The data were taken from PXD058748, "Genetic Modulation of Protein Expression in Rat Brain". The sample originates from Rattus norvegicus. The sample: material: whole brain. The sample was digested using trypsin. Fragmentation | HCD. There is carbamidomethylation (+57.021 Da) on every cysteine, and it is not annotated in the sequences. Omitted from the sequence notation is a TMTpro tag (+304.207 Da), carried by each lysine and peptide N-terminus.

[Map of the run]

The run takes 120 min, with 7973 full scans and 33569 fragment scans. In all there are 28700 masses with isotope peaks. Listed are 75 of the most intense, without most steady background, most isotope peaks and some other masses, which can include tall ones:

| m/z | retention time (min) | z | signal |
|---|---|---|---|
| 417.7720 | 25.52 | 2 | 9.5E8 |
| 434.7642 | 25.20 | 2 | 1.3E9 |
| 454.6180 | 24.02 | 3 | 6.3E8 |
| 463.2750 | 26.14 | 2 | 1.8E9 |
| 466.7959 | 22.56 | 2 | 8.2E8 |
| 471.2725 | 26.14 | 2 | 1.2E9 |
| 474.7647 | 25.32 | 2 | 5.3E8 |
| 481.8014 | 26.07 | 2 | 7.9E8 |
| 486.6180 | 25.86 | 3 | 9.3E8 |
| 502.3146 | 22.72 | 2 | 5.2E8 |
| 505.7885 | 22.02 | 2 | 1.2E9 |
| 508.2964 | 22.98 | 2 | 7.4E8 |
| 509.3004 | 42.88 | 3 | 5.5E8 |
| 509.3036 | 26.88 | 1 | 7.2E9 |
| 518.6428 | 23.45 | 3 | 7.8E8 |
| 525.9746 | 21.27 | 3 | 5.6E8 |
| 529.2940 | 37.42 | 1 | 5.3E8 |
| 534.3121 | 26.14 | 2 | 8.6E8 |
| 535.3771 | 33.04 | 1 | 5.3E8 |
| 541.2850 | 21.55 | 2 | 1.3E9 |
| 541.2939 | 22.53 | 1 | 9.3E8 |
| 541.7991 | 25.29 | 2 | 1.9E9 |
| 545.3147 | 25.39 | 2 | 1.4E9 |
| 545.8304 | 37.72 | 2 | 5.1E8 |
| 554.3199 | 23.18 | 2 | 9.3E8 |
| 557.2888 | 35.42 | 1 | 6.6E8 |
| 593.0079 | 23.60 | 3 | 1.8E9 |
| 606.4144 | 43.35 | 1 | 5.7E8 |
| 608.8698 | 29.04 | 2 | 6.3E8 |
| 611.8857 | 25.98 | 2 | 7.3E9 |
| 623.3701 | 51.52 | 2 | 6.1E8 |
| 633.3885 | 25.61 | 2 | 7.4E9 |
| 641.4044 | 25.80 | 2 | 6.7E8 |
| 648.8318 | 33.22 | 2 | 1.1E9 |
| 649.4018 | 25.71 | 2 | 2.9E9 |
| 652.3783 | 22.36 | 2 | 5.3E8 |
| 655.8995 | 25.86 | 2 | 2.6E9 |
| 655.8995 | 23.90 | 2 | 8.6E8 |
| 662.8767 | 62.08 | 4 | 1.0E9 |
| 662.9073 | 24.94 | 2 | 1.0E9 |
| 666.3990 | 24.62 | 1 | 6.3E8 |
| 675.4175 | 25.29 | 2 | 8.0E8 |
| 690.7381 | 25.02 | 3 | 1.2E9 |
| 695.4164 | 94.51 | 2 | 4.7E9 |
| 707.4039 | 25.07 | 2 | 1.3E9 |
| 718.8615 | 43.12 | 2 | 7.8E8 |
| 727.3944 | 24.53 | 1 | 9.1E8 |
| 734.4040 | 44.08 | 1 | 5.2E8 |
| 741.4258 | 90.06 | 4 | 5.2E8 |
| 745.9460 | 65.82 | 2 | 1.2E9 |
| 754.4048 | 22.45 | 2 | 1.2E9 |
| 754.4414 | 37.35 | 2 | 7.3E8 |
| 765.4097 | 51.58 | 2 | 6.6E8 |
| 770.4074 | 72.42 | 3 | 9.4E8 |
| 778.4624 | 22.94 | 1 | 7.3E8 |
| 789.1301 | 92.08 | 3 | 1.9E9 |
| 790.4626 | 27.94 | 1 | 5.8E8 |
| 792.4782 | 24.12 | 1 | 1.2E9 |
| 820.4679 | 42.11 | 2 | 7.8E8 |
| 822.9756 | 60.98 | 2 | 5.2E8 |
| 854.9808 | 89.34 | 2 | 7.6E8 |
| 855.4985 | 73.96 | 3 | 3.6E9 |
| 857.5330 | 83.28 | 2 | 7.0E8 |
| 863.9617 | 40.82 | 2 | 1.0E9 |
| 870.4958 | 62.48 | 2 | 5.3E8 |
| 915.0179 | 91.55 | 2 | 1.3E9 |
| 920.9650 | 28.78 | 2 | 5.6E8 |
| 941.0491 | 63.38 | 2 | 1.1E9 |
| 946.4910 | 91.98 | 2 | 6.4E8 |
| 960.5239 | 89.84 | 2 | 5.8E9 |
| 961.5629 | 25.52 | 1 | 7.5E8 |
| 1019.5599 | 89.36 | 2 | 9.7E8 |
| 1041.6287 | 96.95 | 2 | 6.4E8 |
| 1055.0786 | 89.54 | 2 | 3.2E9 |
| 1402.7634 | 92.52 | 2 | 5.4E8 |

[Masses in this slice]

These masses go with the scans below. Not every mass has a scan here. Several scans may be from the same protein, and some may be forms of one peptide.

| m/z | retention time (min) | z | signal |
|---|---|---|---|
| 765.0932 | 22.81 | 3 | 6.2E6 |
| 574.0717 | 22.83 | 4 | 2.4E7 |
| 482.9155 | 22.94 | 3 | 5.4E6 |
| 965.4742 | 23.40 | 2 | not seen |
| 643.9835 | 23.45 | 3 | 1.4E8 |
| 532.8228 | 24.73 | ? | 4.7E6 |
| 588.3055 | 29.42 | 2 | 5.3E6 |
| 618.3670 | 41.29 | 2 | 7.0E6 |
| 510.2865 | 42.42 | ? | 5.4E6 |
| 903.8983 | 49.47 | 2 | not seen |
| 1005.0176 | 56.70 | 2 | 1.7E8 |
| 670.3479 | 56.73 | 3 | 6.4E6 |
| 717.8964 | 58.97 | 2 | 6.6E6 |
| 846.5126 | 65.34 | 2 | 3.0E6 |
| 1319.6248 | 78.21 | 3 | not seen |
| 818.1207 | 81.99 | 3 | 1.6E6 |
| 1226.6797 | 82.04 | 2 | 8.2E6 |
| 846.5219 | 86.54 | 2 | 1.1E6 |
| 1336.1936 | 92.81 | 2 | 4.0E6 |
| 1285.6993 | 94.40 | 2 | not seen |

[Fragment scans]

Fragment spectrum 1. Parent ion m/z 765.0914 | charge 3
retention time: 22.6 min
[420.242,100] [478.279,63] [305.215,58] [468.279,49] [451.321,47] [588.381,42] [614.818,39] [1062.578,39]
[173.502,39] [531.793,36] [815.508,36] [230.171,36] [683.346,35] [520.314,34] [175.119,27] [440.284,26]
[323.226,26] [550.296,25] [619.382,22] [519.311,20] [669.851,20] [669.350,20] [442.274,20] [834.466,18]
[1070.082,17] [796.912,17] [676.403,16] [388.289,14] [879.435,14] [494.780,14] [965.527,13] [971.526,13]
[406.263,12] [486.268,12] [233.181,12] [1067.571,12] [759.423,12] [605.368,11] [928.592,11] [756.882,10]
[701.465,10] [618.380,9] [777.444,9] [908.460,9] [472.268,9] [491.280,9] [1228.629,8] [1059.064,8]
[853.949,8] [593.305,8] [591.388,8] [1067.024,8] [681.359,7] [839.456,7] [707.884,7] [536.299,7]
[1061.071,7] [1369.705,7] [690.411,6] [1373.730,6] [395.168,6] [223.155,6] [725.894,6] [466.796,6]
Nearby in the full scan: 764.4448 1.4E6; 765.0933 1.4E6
Match: TVQGSGHQEHINIHK (0.99)
Source protein: Src substrate cortactin (Cttn, Q66HL2)
Fragment matches:
whole tag 305.22
internal-HQE 395.17
b1 406.26
y1 451.32
internal-HINI 478.28
b7^2 486.27
b8^2 550.30
y2 588.38
b9^2 614.82
b10^2 683.35
b4 690.41
y3 701.47
precursor-NH3^3 759.42
b5 777.44
b12^2 796.91
y4 815.51
b6 834.47
y5 928.59
b7 971.53
b9 1228.63

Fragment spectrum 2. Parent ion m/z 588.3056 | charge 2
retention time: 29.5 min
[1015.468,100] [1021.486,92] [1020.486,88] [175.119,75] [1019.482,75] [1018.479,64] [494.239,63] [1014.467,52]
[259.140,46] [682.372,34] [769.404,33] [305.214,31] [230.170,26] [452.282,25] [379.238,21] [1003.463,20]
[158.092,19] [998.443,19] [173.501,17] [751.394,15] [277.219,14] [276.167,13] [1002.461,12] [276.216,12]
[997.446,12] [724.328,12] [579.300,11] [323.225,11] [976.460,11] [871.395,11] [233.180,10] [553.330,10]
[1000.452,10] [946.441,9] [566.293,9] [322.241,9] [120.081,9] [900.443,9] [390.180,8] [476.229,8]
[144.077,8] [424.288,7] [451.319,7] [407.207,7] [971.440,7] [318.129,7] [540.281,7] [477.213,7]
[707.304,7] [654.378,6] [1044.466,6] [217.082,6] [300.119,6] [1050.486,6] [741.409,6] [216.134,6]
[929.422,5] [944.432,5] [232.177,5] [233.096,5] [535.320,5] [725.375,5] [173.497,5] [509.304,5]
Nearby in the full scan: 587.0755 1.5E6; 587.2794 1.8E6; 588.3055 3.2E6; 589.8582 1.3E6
Match: FTESMTR (0.99)
Source protein: Asc-type amino acid transporter 1 (Slc7a10, P63116)
Fragment matches:
imm F 120.08
y1-NH3 158.09
y1 175.12
y2-NH3 259.14
y2 276.17
internal-TES-H2O 300.12
whole tag 305.21
internal-TES 318.13
y3-NH3 390.18
y3 407.21
a1 424.29
b1 452.28
y4-H2O 476.23
y4-NH3 477.21
y4 494.24
b2-H2O 535.32
b2 553.33
precursor-H2O^2 579.30
a3 654.38
b3 682.37
y6-NH3 707.30
y6 724.33
a4 741.41
b4-H2O 751.39
b4 769.40
b5 900.44

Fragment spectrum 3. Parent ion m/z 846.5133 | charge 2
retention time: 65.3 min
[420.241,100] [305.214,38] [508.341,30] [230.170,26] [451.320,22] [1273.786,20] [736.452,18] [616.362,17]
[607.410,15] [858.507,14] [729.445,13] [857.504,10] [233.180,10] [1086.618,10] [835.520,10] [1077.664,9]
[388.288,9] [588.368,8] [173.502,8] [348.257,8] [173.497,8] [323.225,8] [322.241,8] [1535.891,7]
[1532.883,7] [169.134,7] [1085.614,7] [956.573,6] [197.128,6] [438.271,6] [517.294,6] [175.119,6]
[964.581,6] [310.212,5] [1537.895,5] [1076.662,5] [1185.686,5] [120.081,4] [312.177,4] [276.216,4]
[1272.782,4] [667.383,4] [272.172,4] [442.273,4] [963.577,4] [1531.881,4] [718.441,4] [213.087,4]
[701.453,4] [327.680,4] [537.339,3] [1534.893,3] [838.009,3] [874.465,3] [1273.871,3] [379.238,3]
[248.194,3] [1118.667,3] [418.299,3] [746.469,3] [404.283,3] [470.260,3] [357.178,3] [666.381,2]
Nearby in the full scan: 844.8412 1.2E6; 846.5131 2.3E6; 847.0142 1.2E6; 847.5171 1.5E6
Match: DPVLQVEVGK (0.99)
Source protein: Bardet-Biedl syndrome 9 (Bbs9, A0A1B0GWY0)
Fragment matches:
internal-PV-CO 169.13
internal-PV 197.13
whole tag 305.21
internal-PVL 310.21
internal-QVE 357.18
b1 420.24
internal-PVLQ 438.27
y1 451.32
internal-LQVE 470.26
y2 508.34
b2 517.29
internal-PVLQV 537.34
y8^2 588.37
y3 607.41
b3 616.36
internal-PVLQVE 666.38
a4 701.45
y4-H2O 718.44
b4 729.45
y4 736.45
y5 835.52
b5 857.50
b6 956.57
y6 963.58
y7 1076.66
b7 1085.61
y9 1272.78

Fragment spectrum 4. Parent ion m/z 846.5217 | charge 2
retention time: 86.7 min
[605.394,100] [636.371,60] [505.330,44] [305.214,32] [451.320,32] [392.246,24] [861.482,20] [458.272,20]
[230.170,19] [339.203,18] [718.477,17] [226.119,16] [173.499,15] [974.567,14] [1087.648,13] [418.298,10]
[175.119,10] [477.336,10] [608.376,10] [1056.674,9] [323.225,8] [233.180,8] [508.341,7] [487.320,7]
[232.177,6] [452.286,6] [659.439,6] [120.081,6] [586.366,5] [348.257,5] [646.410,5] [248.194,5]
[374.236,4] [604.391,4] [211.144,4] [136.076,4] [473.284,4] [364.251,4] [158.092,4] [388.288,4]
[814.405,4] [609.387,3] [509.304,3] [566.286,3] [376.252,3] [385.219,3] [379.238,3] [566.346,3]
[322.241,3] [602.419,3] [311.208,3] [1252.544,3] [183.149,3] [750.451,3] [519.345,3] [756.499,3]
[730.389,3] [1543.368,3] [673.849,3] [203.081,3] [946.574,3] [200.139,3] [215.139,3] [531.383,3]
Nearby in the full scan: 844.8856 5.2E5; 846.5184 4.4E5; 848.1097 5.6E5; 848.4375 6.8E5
Match: SLMPQIIPGK (0.99)
Source protein: Protein O-mannosyl-transferase TMTC3 (Tmtc3, A6IG92)
Fragment matches:
internal-IP-CO 183.15
internal-IP 211.14
internal-PQ 226.12
whole tag 305.21
internal-PQI 339.20
a1 364.25
b1 392.25
y1 451.32
internal-PQII 452.29
a2 477.34
b2-H2O 487.32
b2 505.33
y2 508.34
y3 605.39
a3 608.38
b3 636.37
y4 718.48
b5 861.48
a6 946.57
b6 974.57
y7 1056.67
b7 1087.65

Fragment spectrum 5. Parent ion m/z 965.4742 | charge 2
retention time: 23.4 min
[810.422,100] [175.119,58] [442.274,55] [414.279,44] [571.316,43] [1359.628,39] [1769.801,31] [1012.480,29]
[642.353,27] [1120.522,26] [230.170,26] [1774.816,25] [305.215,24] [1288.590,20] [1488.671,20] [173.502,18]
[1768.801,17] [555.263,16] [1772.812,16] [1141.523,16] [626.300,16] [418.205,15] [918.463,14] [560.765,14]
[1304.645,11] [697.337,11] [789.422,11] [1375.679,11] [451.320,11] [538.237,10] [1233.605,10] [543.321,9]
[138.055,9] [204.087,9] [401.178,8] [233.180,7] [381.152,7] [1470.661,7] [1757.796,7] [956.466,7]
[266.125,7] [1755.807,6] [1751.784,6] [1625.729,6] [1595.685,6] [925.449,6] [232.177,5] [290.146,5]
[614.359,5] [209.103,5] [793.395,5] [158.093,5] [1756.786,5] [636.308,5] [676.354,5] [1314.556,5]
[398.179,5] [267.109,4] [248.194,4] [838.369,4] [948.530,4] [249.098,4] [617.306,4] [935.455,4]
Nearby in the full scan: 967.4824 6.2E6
Match: HEAFESDLAAHQDR (0.99)
Source protein: Alpha-actinin-1 (Actn1, Q9Z1P2) (or a close relative)
Fragment matches:
y1-NH3 158.09
y1 175.12
internal-AH 209.10
internal-HQ 266.13
y2 290.15
whole tag 305.22
internal-HQD 381.15
y3-NH3 401.18
a1 414.28
y3 418.21
b1 442.27
y4-NH3 538.24
a2 543.32
y4 555.26
b7^2 560.77
b2 571.32
a3 614.36
b8^2 617.31
y5 626.30
b3 642.35
y6 697.34
b4 789.42
y7-NH3 793.40
y7 810.42
b5 918.46
y8 925.45
precursor-H2O^2 956.47
y9 1012.48
b7 1120.52
y10 1141.52
b8 1233.61
y11 1288.59
b9 1304.65
y12 1359.63
b10 1375.68
y13-H2O 1470.66
y13 1488.67

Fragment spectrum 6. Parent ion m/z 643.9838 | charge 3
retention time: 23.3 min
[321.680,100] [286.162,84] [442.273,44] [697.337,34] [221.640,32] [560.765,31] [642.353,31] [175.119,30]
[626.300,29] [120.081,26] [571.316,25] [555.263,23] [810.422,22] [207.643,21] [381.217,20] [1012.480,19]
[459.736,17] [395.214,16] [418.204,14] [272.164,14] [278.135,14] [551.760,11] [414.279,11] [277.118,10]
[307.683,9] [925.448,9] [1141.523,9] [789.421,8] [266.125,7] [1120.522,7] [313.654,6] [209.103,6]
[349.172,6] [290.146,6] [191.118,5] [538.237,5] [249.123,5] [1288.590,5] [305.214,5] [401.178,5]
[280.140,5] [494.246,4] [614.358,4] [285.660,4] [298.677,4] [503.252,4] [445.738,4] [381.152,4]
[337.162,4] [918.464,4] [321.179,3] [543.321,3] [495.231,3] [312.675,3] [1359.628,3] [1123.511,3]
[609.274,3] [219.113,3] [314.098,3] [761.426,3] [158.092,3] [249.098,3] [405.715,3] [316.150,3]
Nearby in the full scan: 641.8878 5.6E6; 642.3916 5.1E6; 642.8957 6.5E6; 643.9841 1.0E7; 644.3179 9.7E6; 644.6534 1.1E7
Same neutral mass as scan 5, at another charge and at about the same time. The peaks in common include that scan's y5, y6, y7, y8, y9, y10, y11 and y12.
Match: HEAFESDLAAHQDR (0.99)
Source protein: Alpha-actinin-1 (Actn1, Q9Z1P2) (or a close relative)
Fragment matches:
imm F 120.08
y1-NH3 158.09
y1 175.12
internal-AF-CO 191.12
internal-AH 209.10
internal-AF 219.11
b1^2 221.64
internal-FE-CO 249.12
internal-HQ 266.13
internal-FE 277.12
y4^2 278.14
internal-AAH 280.14
b2^2 286.16
y2 290.15
whole tag 305.21
b3-H2O^2 312.68
y5^2 313.65
internal-SDL 316.15
b3^2 321.68
internal-AHQ 337.16
y6^2 349.17
internal-HQD 381.15
b4^2 395.21
y3-NH3 401.18
y7^2 405.72
a1 414.28
y3 418.20
b1 442.27
b5^2 459.74
b6-H2O^2 494.25
b6^2 503.25
y4-NH3 538.24
a2 543.32
b7-H2O^2 551.76
y4 555.26
b7^2 560.77
b2 571.32
y5-NH3 609.27
a3 614.36
y5 626.30
b3 642.35
y6 697.34
a4 761.43
b4 789.42
y7 810.42
b5 918.46
y8 925.45
y9 1012.48
b7 1120.52
y10-H2O 1123.51
y10 1141.52
y11 1288.59
y12 1359.63

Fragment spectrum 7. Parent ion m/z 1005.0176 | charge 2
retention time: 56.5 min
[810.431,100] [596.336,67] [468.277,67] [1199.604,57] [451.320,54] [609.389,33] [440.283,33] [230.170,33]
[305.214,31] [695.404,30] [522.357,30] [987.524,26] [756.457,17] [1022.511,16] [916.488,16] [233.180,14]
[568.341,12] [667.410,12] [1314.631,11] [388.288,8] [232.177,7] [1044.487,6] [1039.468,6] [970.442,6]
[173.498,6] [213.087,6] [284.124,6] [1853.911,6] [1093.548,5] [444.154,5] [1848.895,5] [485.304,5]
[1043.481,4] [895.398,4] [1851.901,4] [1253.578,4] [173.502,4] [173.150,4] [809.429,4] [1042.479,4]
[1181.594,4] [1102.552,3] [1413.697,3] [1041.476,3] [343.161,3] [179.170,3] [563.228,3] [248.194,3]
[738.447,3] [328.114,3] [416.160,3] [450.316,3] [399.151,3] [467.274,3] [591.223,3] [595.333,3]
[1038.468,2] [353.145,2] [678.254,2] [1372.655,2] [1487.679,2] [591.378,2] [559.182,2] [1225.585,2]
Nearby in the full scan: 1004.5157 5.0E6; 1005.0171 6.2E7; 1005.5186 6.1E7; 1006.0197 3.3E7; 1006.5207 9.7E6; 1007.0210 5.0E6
Match: YQVDPDACFSAK (0.99)
Source protein: Non-selective voltage-gated ion channel VDAC1 (Vdac1, Q9Z2L0)
Fragment matches:
internal-DP 213.09
internal-PDA 284.12
whole tag 305.21
internal-DPD 328.11
internal-QVD 343.16
internal-DPDA 399.15
a1 440.28
internal-PDAC 444.15
y1 451.32
b1 468.28
y2 522.36
a2 568.34
internal-PDACF 591.22
y3-H2O 591.38
b2 596.34
y3 609.39
a3 667.41
internal-PDACFS 678.25
b3 695.40
y4-H2O 738.45
y4 756.46
b4 810.43
y5 916.49
y6 987.52
b6 1022.51
b7 1093.55
y7 1102.55
y8-H2O 1181.59
y8 1199.60
a8 1225.59
b8 1253.58
y9 1314.63
y10 1413.70
b10 1487.68

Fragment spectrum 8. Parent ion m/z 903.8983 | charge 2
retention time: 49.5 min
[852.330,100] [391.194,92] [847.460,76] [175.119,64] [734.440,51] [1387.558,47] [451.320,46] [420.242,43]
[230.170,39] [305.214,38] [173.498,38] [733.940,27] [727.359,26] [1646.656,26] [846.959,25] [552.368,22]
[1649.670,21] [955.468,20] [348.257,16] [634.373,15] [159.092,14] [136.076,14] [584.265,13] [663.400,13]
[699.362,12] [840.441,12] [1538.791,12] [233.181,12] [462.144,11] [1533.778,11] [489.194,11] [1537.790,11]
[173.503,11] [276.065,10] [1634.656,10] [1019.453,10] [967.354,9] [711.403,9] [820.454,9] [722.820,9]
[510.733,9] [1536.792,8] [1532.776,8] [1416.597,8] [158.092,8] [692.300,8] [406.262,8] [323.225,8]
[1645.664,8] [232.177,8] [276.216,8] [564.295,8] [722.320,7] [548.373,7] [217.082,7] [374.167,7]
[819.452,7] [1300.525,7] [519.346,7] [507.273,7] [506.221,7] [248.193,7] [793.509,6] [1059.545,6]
Match: DSGYIDCWDSER (0.99)
Source protein: LIM and calponin homology domains 1 (Limch1, A0A8I6A611)
Fragment matches:
imm Y 136.08
y1-NH3 158.09
imm W 159.09
y1 175.12
internal-SE 217.08
internal-DC 276.07
whole tag 305.21
y3-NH3 374.17
y3 391.19
b1 420.24
internal-DCW 462.14
y4-NH3 489.19
y4 506.22
b2 507.27
b3 564.30
y5 692.30
a4 699.36
b4 727.36
b5 840.44
y6 852.33
b6 955.47
y7 967.35
y10 1300.53
y11 1387.56
b9 1416.60

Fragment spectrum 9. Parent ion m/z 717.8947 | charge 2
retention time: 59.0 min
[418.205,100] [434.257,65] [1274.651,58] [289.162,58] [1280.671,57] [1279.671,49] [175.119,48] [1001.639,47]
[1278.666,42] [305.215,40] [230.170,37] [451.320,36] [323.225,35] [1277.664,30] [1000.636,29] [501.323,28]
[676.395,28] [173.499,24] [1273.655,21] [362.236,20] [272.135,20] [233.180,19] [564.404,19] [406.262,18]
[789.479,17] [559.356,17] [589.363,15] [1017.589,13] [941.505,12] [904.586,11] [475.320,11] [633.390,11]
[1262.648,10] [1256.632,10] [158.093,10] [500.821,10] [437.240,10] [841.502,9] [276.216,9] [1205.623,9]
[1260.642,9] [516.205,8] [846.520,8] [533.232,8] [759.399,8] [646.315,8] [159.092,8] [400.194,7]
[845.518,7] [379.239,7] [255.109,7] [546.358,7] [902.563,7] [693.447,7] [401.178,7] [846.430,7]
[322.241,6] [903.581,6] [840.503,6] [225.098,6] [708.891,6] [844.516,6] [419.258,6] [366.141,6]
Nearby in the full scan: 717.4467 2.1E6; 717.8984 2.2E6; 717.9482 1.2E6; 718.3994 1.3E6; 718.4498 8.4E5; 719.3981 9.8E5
Match: GLNSLLDENR (0.99)
Source protein: Cullin-4B (Cul4b, A6JMK5)
Fragment matches:
y1-NH3 158.09
y1 175.12
y2-NH3 272.14
y2 289.16
whole tag 305.22
b1 362.24
y3-H2O 400.19
y3-NH3 401.18
y3 418.21
b2 475.32
y4-NH3 516.21
y4 533.23
b3 589.36
y5 646.32
b4 676.40
precursor-H2O^2 708.89
y6 759.40
b5 789.48
y7 846.43
b6 902.56
b7 1017.59

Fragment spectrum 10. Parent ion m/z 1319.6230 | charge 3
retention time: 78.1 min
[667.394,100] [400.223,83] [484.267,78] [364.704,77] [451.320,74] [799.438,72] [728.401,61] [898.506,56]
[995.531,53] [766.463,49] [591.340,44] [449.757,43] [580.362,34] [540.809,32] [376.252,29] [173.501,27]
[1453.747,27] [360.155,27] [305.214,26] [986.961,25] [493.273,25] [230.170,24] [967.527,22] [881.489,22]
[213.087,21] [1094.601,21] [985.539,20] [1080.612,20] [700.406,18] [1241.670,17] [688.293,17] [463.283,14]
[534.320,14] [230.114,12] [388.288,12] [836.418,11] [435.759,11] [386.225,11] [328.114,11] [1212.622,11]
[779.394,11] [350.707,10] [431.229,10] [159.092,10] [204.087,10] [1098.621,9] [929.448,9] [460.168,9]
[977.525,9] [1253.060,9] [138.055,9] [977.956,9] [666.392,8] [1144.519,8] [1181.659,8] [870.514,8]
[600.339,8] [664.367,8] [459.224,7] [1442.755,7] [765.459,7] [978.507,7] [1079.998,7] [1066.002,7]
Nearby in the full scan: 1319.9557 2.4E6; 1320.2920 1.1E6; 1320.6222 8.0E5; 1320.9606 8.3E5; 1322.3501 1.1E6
Match: ASAGHAVSITQDDGGADDWETDPDFVNDVSEK (0.99)
Source protein: Src substrate cortactin (Cttn, Q66HL2)
Fragment matches:
imm W 159.09
internal-DP 213.09
internal-TQ 230.11
whole tag 305.21
internal-DPD 328.11
internal-PDF 360.16
b5^2 364.70
b1 376.25
b6^2 400.22
b7^2 449.76
y1 451.32
internal-PDFV 459.22
internal-TQDD 460.17
b2 463.28
b8-H2O^2 484.27
b8^2 493.27
b3 534.32
b9-H2O^2 540.81
y2 580.36
b4 591.34
b10^2 600.34
b11^2 664.37
y3 667.39
internal-PDFVND 688.29
a5 700.41
b5 728.40
y4 766.46
b13^2 779.39
b6 799.44
b15^2 836.42
a7 870.51
y5 881.49
b7 898.51
b17^2 929.45
b8-H2O 967.53
y6-H2O 977.53
b18-H2O^2 977.96
y6-NH3 978.51
b8 985.54
b18^2 986.96
y6 995.53
b19^2 1080.00
b9-H2O 1080.61
y7 1094.60
b9 1098.62
b20^2 1144.52
b10-H2O 1181.66
y8 1241.67
b12 1442.76
y10 1453.75

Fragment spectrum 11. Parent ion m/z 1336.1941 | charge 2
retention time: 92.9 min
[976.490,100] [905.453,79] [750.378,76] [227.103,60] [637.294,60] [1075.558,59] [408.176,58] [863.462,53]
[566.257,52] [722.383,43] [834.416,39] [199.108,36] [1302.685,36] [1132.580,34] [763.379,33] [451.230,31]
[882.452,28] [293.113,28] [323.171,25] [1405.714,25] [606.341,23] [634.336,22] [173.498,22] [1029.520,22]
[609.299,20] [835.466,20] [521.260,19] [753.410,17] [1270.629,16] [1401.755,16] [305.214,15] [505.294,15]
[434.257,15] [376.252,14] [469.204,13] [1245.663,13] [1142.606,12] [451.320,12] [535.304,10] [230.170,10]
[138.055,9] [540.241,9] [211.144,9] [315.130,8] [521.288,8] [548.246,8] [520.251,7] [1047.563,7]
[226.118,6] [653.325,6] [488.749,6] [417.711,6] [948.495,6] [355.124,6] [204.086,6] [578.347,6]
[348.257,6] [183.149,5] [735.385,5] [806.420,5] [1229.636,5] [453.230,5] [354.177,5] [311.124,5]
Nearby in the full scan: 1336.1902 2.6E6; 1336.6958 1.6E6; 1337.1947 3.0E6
Match: AEEEAAAVGLGVPPQQDAILPEY (0.99)
Source protein: Calcium/calmodulin-dependent protein kinase type IV (Camk4, P13234)
Fragment matches:
internal-LP-CO 183.15
internal-PE-CO 199.11
internal-LP 211.14
internal-PQ 226.12
internal-PE 227.10
y2-H2O 293.11
whole tag 305.21
y2 311.12
internal-QDA 315.13
internal-PPQ 323.17
a1 348.26
internal-PQQ 354.18
b1 376.25
y3 408.18
internal-PPQQ 451.23
internal-PQQD 469.20
b2 505.29
y4 521.26
internal-PQQDA 540.24
internal-PPQQD 566.26
a3 606.34
b3 634.34
internal-PPQQDA 637.29
internal-PQQDAI 653.33
a4 735.39
b4 763.38
a5 806.42
b5 834.42
b6 905.45
a7 948.50
b7 976.49
a8 1047.56
b8 1075.56
b9 1132.58
b10 1245.66
y11 1270.63
b11 1302.69
b12 1401.76

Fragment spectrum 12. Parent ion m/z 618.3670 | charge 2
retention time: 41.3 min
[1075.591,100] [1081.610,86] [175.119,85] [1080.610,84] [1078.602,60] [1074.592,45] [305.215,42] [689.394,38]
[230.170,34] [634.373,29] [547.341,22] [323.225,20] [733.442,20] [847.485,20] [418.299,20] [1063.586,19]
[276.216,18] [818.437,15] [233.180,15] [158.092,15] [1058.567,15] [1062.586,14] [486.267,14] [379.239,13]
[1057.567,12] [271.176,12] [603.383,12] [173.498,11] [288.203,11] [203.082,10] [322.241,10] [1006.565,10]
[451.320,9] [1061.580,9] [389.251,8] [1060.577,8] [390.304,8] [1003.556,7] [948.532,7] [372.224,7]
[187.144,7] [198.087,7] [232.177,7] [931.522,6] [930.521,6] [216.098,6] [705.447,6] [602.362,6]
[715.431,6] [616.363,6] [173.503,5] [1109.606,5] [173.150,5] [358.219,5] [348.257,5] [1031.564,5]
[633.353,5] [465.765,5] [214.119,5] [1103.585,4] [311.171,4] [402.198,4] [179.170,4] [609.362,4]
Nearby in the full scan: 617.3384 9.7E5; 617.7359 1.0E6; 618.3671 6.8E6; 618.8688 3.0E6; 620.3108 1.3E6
Match: LESVNTLR (0.99)
Source protein: Negative regulator of ubiquitin-like proteins 1 (Nub1, A0ABK0LZ87)
Fragment matches:
y1-NH3 158.09
y1 175.12
y2-NH3 271.18
y2 288.20
whole tag 305.22
y3-NH3 372.22
y3 389.25
a1 390.30
internal-SVNT 402.20
b1 418.30
y4-NH3 486.27
b2 547.34
y5 602.36
precursor-H2O^2 609.36
b3-H2O 616.36
b3 634.37
y6 689.39
a4 705.45
b4-H2O 715.43
b4 733.44
y7 818.44
b5 847.49
b6-H2O 930.52
b6-H2O isotope 931.52
b6 948.53

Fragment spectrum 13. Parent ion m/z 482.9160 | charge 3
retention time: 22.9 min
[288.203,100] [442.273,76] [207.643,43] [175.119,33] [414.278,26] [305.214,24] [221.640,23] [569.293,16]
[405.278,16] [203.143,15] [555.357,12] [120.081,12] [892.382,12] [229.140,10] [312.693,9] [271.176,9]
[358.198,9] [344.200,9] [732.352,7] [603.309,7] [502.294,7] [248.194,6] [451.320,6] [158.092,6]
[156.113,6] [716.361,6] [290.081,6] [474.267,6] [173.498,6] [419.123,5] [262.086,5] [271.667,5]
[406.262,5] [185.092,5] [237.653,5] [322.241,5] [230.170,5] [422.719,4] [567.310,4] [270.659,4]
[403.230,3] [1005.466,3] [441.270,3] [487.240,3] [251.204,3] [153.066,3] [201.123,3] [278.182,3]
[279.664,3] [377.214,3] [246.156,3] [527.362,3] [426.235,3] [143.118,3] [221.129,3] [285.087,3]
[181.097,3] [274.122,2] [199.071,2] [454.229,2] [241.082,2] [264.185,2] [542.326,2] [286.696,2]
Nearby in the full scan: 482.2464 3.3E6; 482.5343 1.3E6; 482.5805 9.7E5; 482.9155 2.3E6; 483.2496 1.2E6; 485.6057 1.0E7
Match: HLCEEADIR (0.99)
Source protein: Neurofibromin (Nf1, P97526)
Fragment matches:
y1-NH3 158.09
y1 175.12
b1^2 221.64
internal-CE-CO 262.09
y2-NH3 271.18
internal-LC 274.12
b2^2 278.18
y2 288.20
internal-CE 290.08
whole tag 305.21
b3^2 358.20
y3 403.23
a1 414.28
internal-CEE 419.12
b4^2 422.72
b1 442.27
y4 474.27
b5^2 487.24
a2 527.36
b2 555.36
y5 603.31
y6 732.35
y7 892.38
y8 1005.47

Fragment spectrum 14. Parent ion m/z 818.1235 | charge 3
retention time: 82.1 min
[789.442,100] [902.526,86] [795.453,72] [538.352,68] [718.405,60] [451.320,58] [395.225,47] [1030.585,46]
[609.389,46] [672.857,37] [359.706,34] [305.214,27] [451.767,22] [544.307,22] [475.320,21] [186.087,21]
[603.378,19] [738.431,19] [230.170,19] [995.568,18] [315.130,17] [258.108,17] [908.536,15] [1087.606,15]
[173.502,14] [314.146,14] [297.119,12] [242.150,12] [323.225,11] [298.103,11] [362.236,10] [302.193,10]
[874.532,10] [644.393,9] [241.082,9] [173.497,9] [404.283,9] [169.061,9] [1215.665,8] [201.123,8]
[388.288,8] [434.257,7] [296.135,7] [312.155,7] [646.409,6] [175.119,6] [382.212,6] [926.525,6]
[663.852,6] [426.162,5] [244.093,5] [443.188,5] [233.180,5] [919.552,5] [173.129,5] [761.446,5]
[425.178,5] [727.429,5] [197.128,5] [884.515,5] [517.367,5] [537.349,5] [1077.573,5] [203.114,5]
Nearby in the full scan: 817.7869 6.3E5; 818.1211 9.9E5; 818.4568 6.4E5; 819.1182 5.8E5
Match: GLQDALQGQELSLGEASK (0.99)
Source protein: Spectrin beta chain (LOC314251, A6HCB4)
Fragment matches:
internal-LS-CO 173.13
internal-QG 186.09
internal-LS 201.12
internal-LQ 242.15
internal-QD 244.09
internal-QE 258.11
whole tag 305.21
internal-QGQ 314.15
internal-QDA 315.13
b1 362.24
internal-QGQE 443.19
y1 451.32
b2 475.32
y2 538.35
b3 603.38
y3 609.39
b4 718.41
y4 738.43
a5 761.45
b5 789.44
y5 795.45
a6 874.53
b6-H2O 884.52
b6 902.53
y6 908.54
y7 995.57
b7 1030.59
b8 1087.61
b9 1215.67

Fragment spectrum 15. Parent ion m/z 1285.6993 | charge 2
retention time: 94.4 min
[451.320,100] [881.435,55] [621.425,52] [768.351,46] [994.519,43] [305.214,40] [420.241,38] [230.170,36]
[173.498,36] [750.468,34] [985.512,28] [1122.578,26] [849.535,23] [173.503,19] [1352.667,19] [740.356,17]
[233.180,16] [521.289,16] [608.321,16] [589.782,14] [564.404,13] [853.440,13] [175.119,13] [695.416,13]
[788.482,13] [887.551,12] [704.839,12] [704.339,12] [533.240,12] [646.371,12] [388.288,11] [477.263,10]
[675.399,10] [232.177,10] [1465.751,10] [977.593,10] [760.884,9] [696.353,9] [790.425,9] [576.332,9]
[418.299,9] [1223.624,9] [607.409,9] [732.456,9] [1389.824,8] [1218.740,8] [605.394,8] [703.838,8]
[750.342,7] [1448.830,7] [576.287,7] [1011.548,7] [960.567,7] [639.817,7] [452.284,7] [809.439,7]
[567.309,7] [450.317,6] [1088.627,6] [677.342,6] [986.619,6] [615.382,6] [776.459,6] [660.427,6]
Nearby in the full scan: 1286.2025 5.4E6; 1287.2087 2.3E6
Match: DTSCLLQTELQQVEGLK (0.99)
Source protein: RUN and FYVE domain-containing protein 1 (Rufy1, F1LR42)
Fragment matches:
whole tag 305.21
b1 420.24
y1 451.32
b2 521.29
y2 564.40
b3 608.32
y3 621.43
y4-H2O 732.46
a4 740.36
b4-H2O 750.34
y4 750.47
b4 768.35
y5 849.54
a5 853.44
b5 881.44
y6-NH3 960.57
y6 977.59
b6 994.52
y7-NH3 1088.63
b7 1122.58
y8 1218.74
b8 1223.62
b9 1352.67
y10 1448.83
b10 1465.75

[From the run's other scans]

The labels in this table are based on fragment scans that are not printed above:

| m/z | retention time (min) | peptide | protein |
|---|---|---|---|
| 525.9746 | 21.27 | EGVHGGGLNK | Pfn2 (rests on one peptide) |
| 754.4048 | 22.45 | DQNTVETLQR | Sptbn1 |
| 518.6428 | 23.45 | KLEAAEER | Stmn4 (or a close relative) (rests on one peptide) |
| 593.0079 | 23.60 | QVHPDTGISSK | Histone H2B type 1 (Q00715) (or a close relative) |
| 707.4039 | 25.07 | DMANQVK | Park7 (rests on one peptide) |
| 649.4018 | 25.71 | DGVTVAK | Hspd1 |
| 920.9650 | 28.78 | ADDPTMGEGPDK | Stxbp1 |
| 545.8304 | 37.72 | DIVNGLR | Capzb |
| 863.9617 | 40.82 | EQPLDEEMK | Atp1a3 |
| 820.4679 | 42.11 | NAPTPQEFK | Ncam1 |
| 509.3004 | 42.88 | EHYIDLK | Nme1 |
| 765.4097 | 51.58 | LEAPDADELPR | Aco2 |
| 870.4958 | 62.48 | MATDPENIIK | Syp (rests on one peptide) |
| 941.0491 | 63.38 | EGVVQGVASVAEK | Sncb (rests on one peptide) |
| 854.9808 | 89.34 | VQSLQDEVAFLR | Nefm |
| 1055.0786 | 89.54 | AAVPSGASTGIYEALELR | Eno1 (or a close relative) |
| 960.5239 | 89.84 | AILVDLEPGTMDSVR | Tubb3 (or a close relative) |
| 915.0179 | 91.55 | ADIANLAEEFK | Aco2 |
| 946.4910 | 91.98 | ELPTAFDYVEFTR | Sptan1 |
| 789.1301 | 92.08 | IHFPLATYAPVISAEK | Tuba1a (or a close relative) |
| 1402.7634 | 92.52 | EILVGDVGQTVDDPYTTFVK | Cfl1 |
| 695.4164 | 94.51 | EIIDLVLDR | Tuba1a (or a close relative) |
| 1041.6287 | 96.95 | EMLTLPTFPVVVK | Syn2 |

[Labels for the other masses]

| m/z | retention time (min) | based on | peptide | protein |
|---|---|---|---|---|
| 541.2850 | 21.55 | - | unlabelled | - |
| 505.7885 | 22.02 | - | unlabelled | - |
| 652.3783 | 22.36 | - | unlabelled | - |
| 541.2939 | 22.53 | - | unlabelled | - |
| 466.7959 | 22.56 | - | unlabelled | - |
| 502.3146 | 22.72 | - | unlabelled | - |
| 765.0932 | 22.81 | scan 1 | TVQGSGHQEHINIHK | Cttn |
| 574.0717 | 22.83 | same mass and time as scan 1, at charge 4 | TVQGSGHQEHINIHK | Cttn |
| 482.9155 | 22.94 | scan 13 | HLCEEADIR | Nf1 |
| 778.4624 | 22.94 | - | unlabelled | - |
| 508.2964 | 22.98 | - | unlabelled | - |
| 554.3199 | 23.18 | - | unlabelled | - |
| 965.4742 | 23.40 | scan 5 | HEAFESDLAAHQDR | Actn1 (or a close relative) |
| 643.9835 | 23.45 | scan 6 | HEAFESDLAAHQDR | Actn1 (or a close relative) |
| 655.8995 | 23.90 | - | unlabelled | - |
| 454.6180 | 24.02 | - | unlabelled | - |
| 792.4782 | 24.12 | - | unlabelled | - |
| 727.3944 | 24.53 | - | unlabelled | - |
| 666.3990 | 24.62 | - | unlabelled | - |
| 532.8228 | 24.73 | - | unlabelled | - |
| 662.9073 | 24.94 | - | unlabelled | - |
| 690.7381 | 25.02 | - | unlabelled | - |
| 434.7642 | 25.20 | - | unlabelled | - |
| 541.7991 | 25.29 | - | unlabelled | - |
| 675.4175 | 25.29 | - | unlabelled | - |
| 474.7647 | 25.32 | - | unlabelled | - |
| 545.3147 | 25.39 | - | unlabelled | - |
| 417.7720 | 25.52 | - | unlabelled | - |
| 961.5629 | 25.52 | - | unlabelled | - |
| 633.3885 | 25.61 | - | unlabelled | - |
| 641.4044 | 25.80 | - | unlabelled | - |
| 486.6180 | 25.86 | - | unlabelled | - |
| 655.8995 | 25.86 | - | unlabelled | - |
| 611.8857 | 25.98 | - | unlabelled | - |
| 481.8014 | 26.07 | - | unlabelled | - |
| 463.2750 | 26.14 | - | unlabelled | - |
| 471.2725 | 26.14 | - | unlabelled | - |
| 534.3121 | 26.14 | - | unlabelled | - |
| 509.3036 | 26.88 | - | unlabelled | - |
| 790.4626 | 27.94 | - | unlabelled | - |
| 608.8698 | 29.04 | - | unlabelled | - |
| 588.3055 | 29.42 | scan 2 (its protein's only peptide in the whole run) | FTESMTR | Slc7a10 (rests on one peptide) |
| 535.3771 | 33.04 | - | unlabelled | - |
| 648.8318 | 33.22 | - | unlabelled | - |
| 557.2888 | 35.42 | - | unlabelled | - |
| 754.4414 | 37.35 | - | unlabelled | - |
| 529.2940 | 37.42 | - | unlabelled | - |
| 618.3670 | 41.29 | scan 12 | LESVNTLR | Nub1 |
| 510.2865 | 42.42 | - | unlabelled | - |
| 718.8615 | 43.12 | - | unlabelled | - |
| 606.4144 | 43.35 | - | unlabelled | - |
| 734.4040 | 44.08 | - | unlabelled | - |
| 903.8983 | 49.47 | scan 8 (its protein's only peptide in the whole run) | DSGYIDCWDSER | Limch1 (rests on one peptide) |
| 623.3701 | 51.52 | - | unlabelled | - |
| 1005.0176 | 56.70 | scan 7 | YQVDPDACFSAK | Vdac1 |
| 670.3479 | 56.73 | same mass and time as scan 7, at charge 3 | YQVDPDACFSAK | Vdac1 |
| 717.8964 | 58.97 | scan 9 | GLNSLLDENR | Cul4b |
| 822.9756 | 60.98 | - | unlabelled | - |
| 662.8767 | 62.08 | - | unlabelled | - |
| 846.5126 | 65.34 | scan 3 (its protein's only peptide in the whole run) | DPVLQVEVGK | Bbs9 (rests on one peptide) |
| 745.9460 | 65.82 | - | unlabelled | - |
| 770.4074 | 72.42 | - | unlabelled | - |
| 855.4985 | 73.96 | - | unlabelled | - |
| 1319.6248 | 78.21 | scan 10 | ASAGHAVSITQDDGGADDWETDPDFVNDVSEK | Cttn |
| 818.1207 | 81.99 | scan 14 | GLQDALQGQELSLGEASK | Spectrin beta chain (A6HCB4) |
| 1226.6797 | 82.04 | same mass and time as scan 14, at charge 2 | GLQDALQGQELSLGEASK | Spectrin beta chain (A6HCB4) |
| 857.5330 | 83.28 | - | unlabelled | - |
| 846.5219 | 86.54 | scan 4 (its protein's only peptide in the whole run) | SLMPQIIPGK | Tmtc3 (rests on one peptide) |
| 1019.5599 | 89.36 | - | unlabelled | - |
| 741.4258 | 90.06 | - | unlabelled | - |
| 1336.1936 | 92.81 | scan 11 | AEEEAAAVGLGVPPQQDAILPEY | Camk4 |
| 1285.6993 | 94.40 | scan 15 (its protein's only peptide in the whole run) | DTSCLLQTELQQVEGLK | Rufy1 (rests on one peptide) |

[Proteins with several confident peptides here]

- Scans 1 and 10: 2 peptides of Src substrate cortactin (Cttn, Q66HL2). These scans cover residues 4-35 and 43-57 of its 509 residues.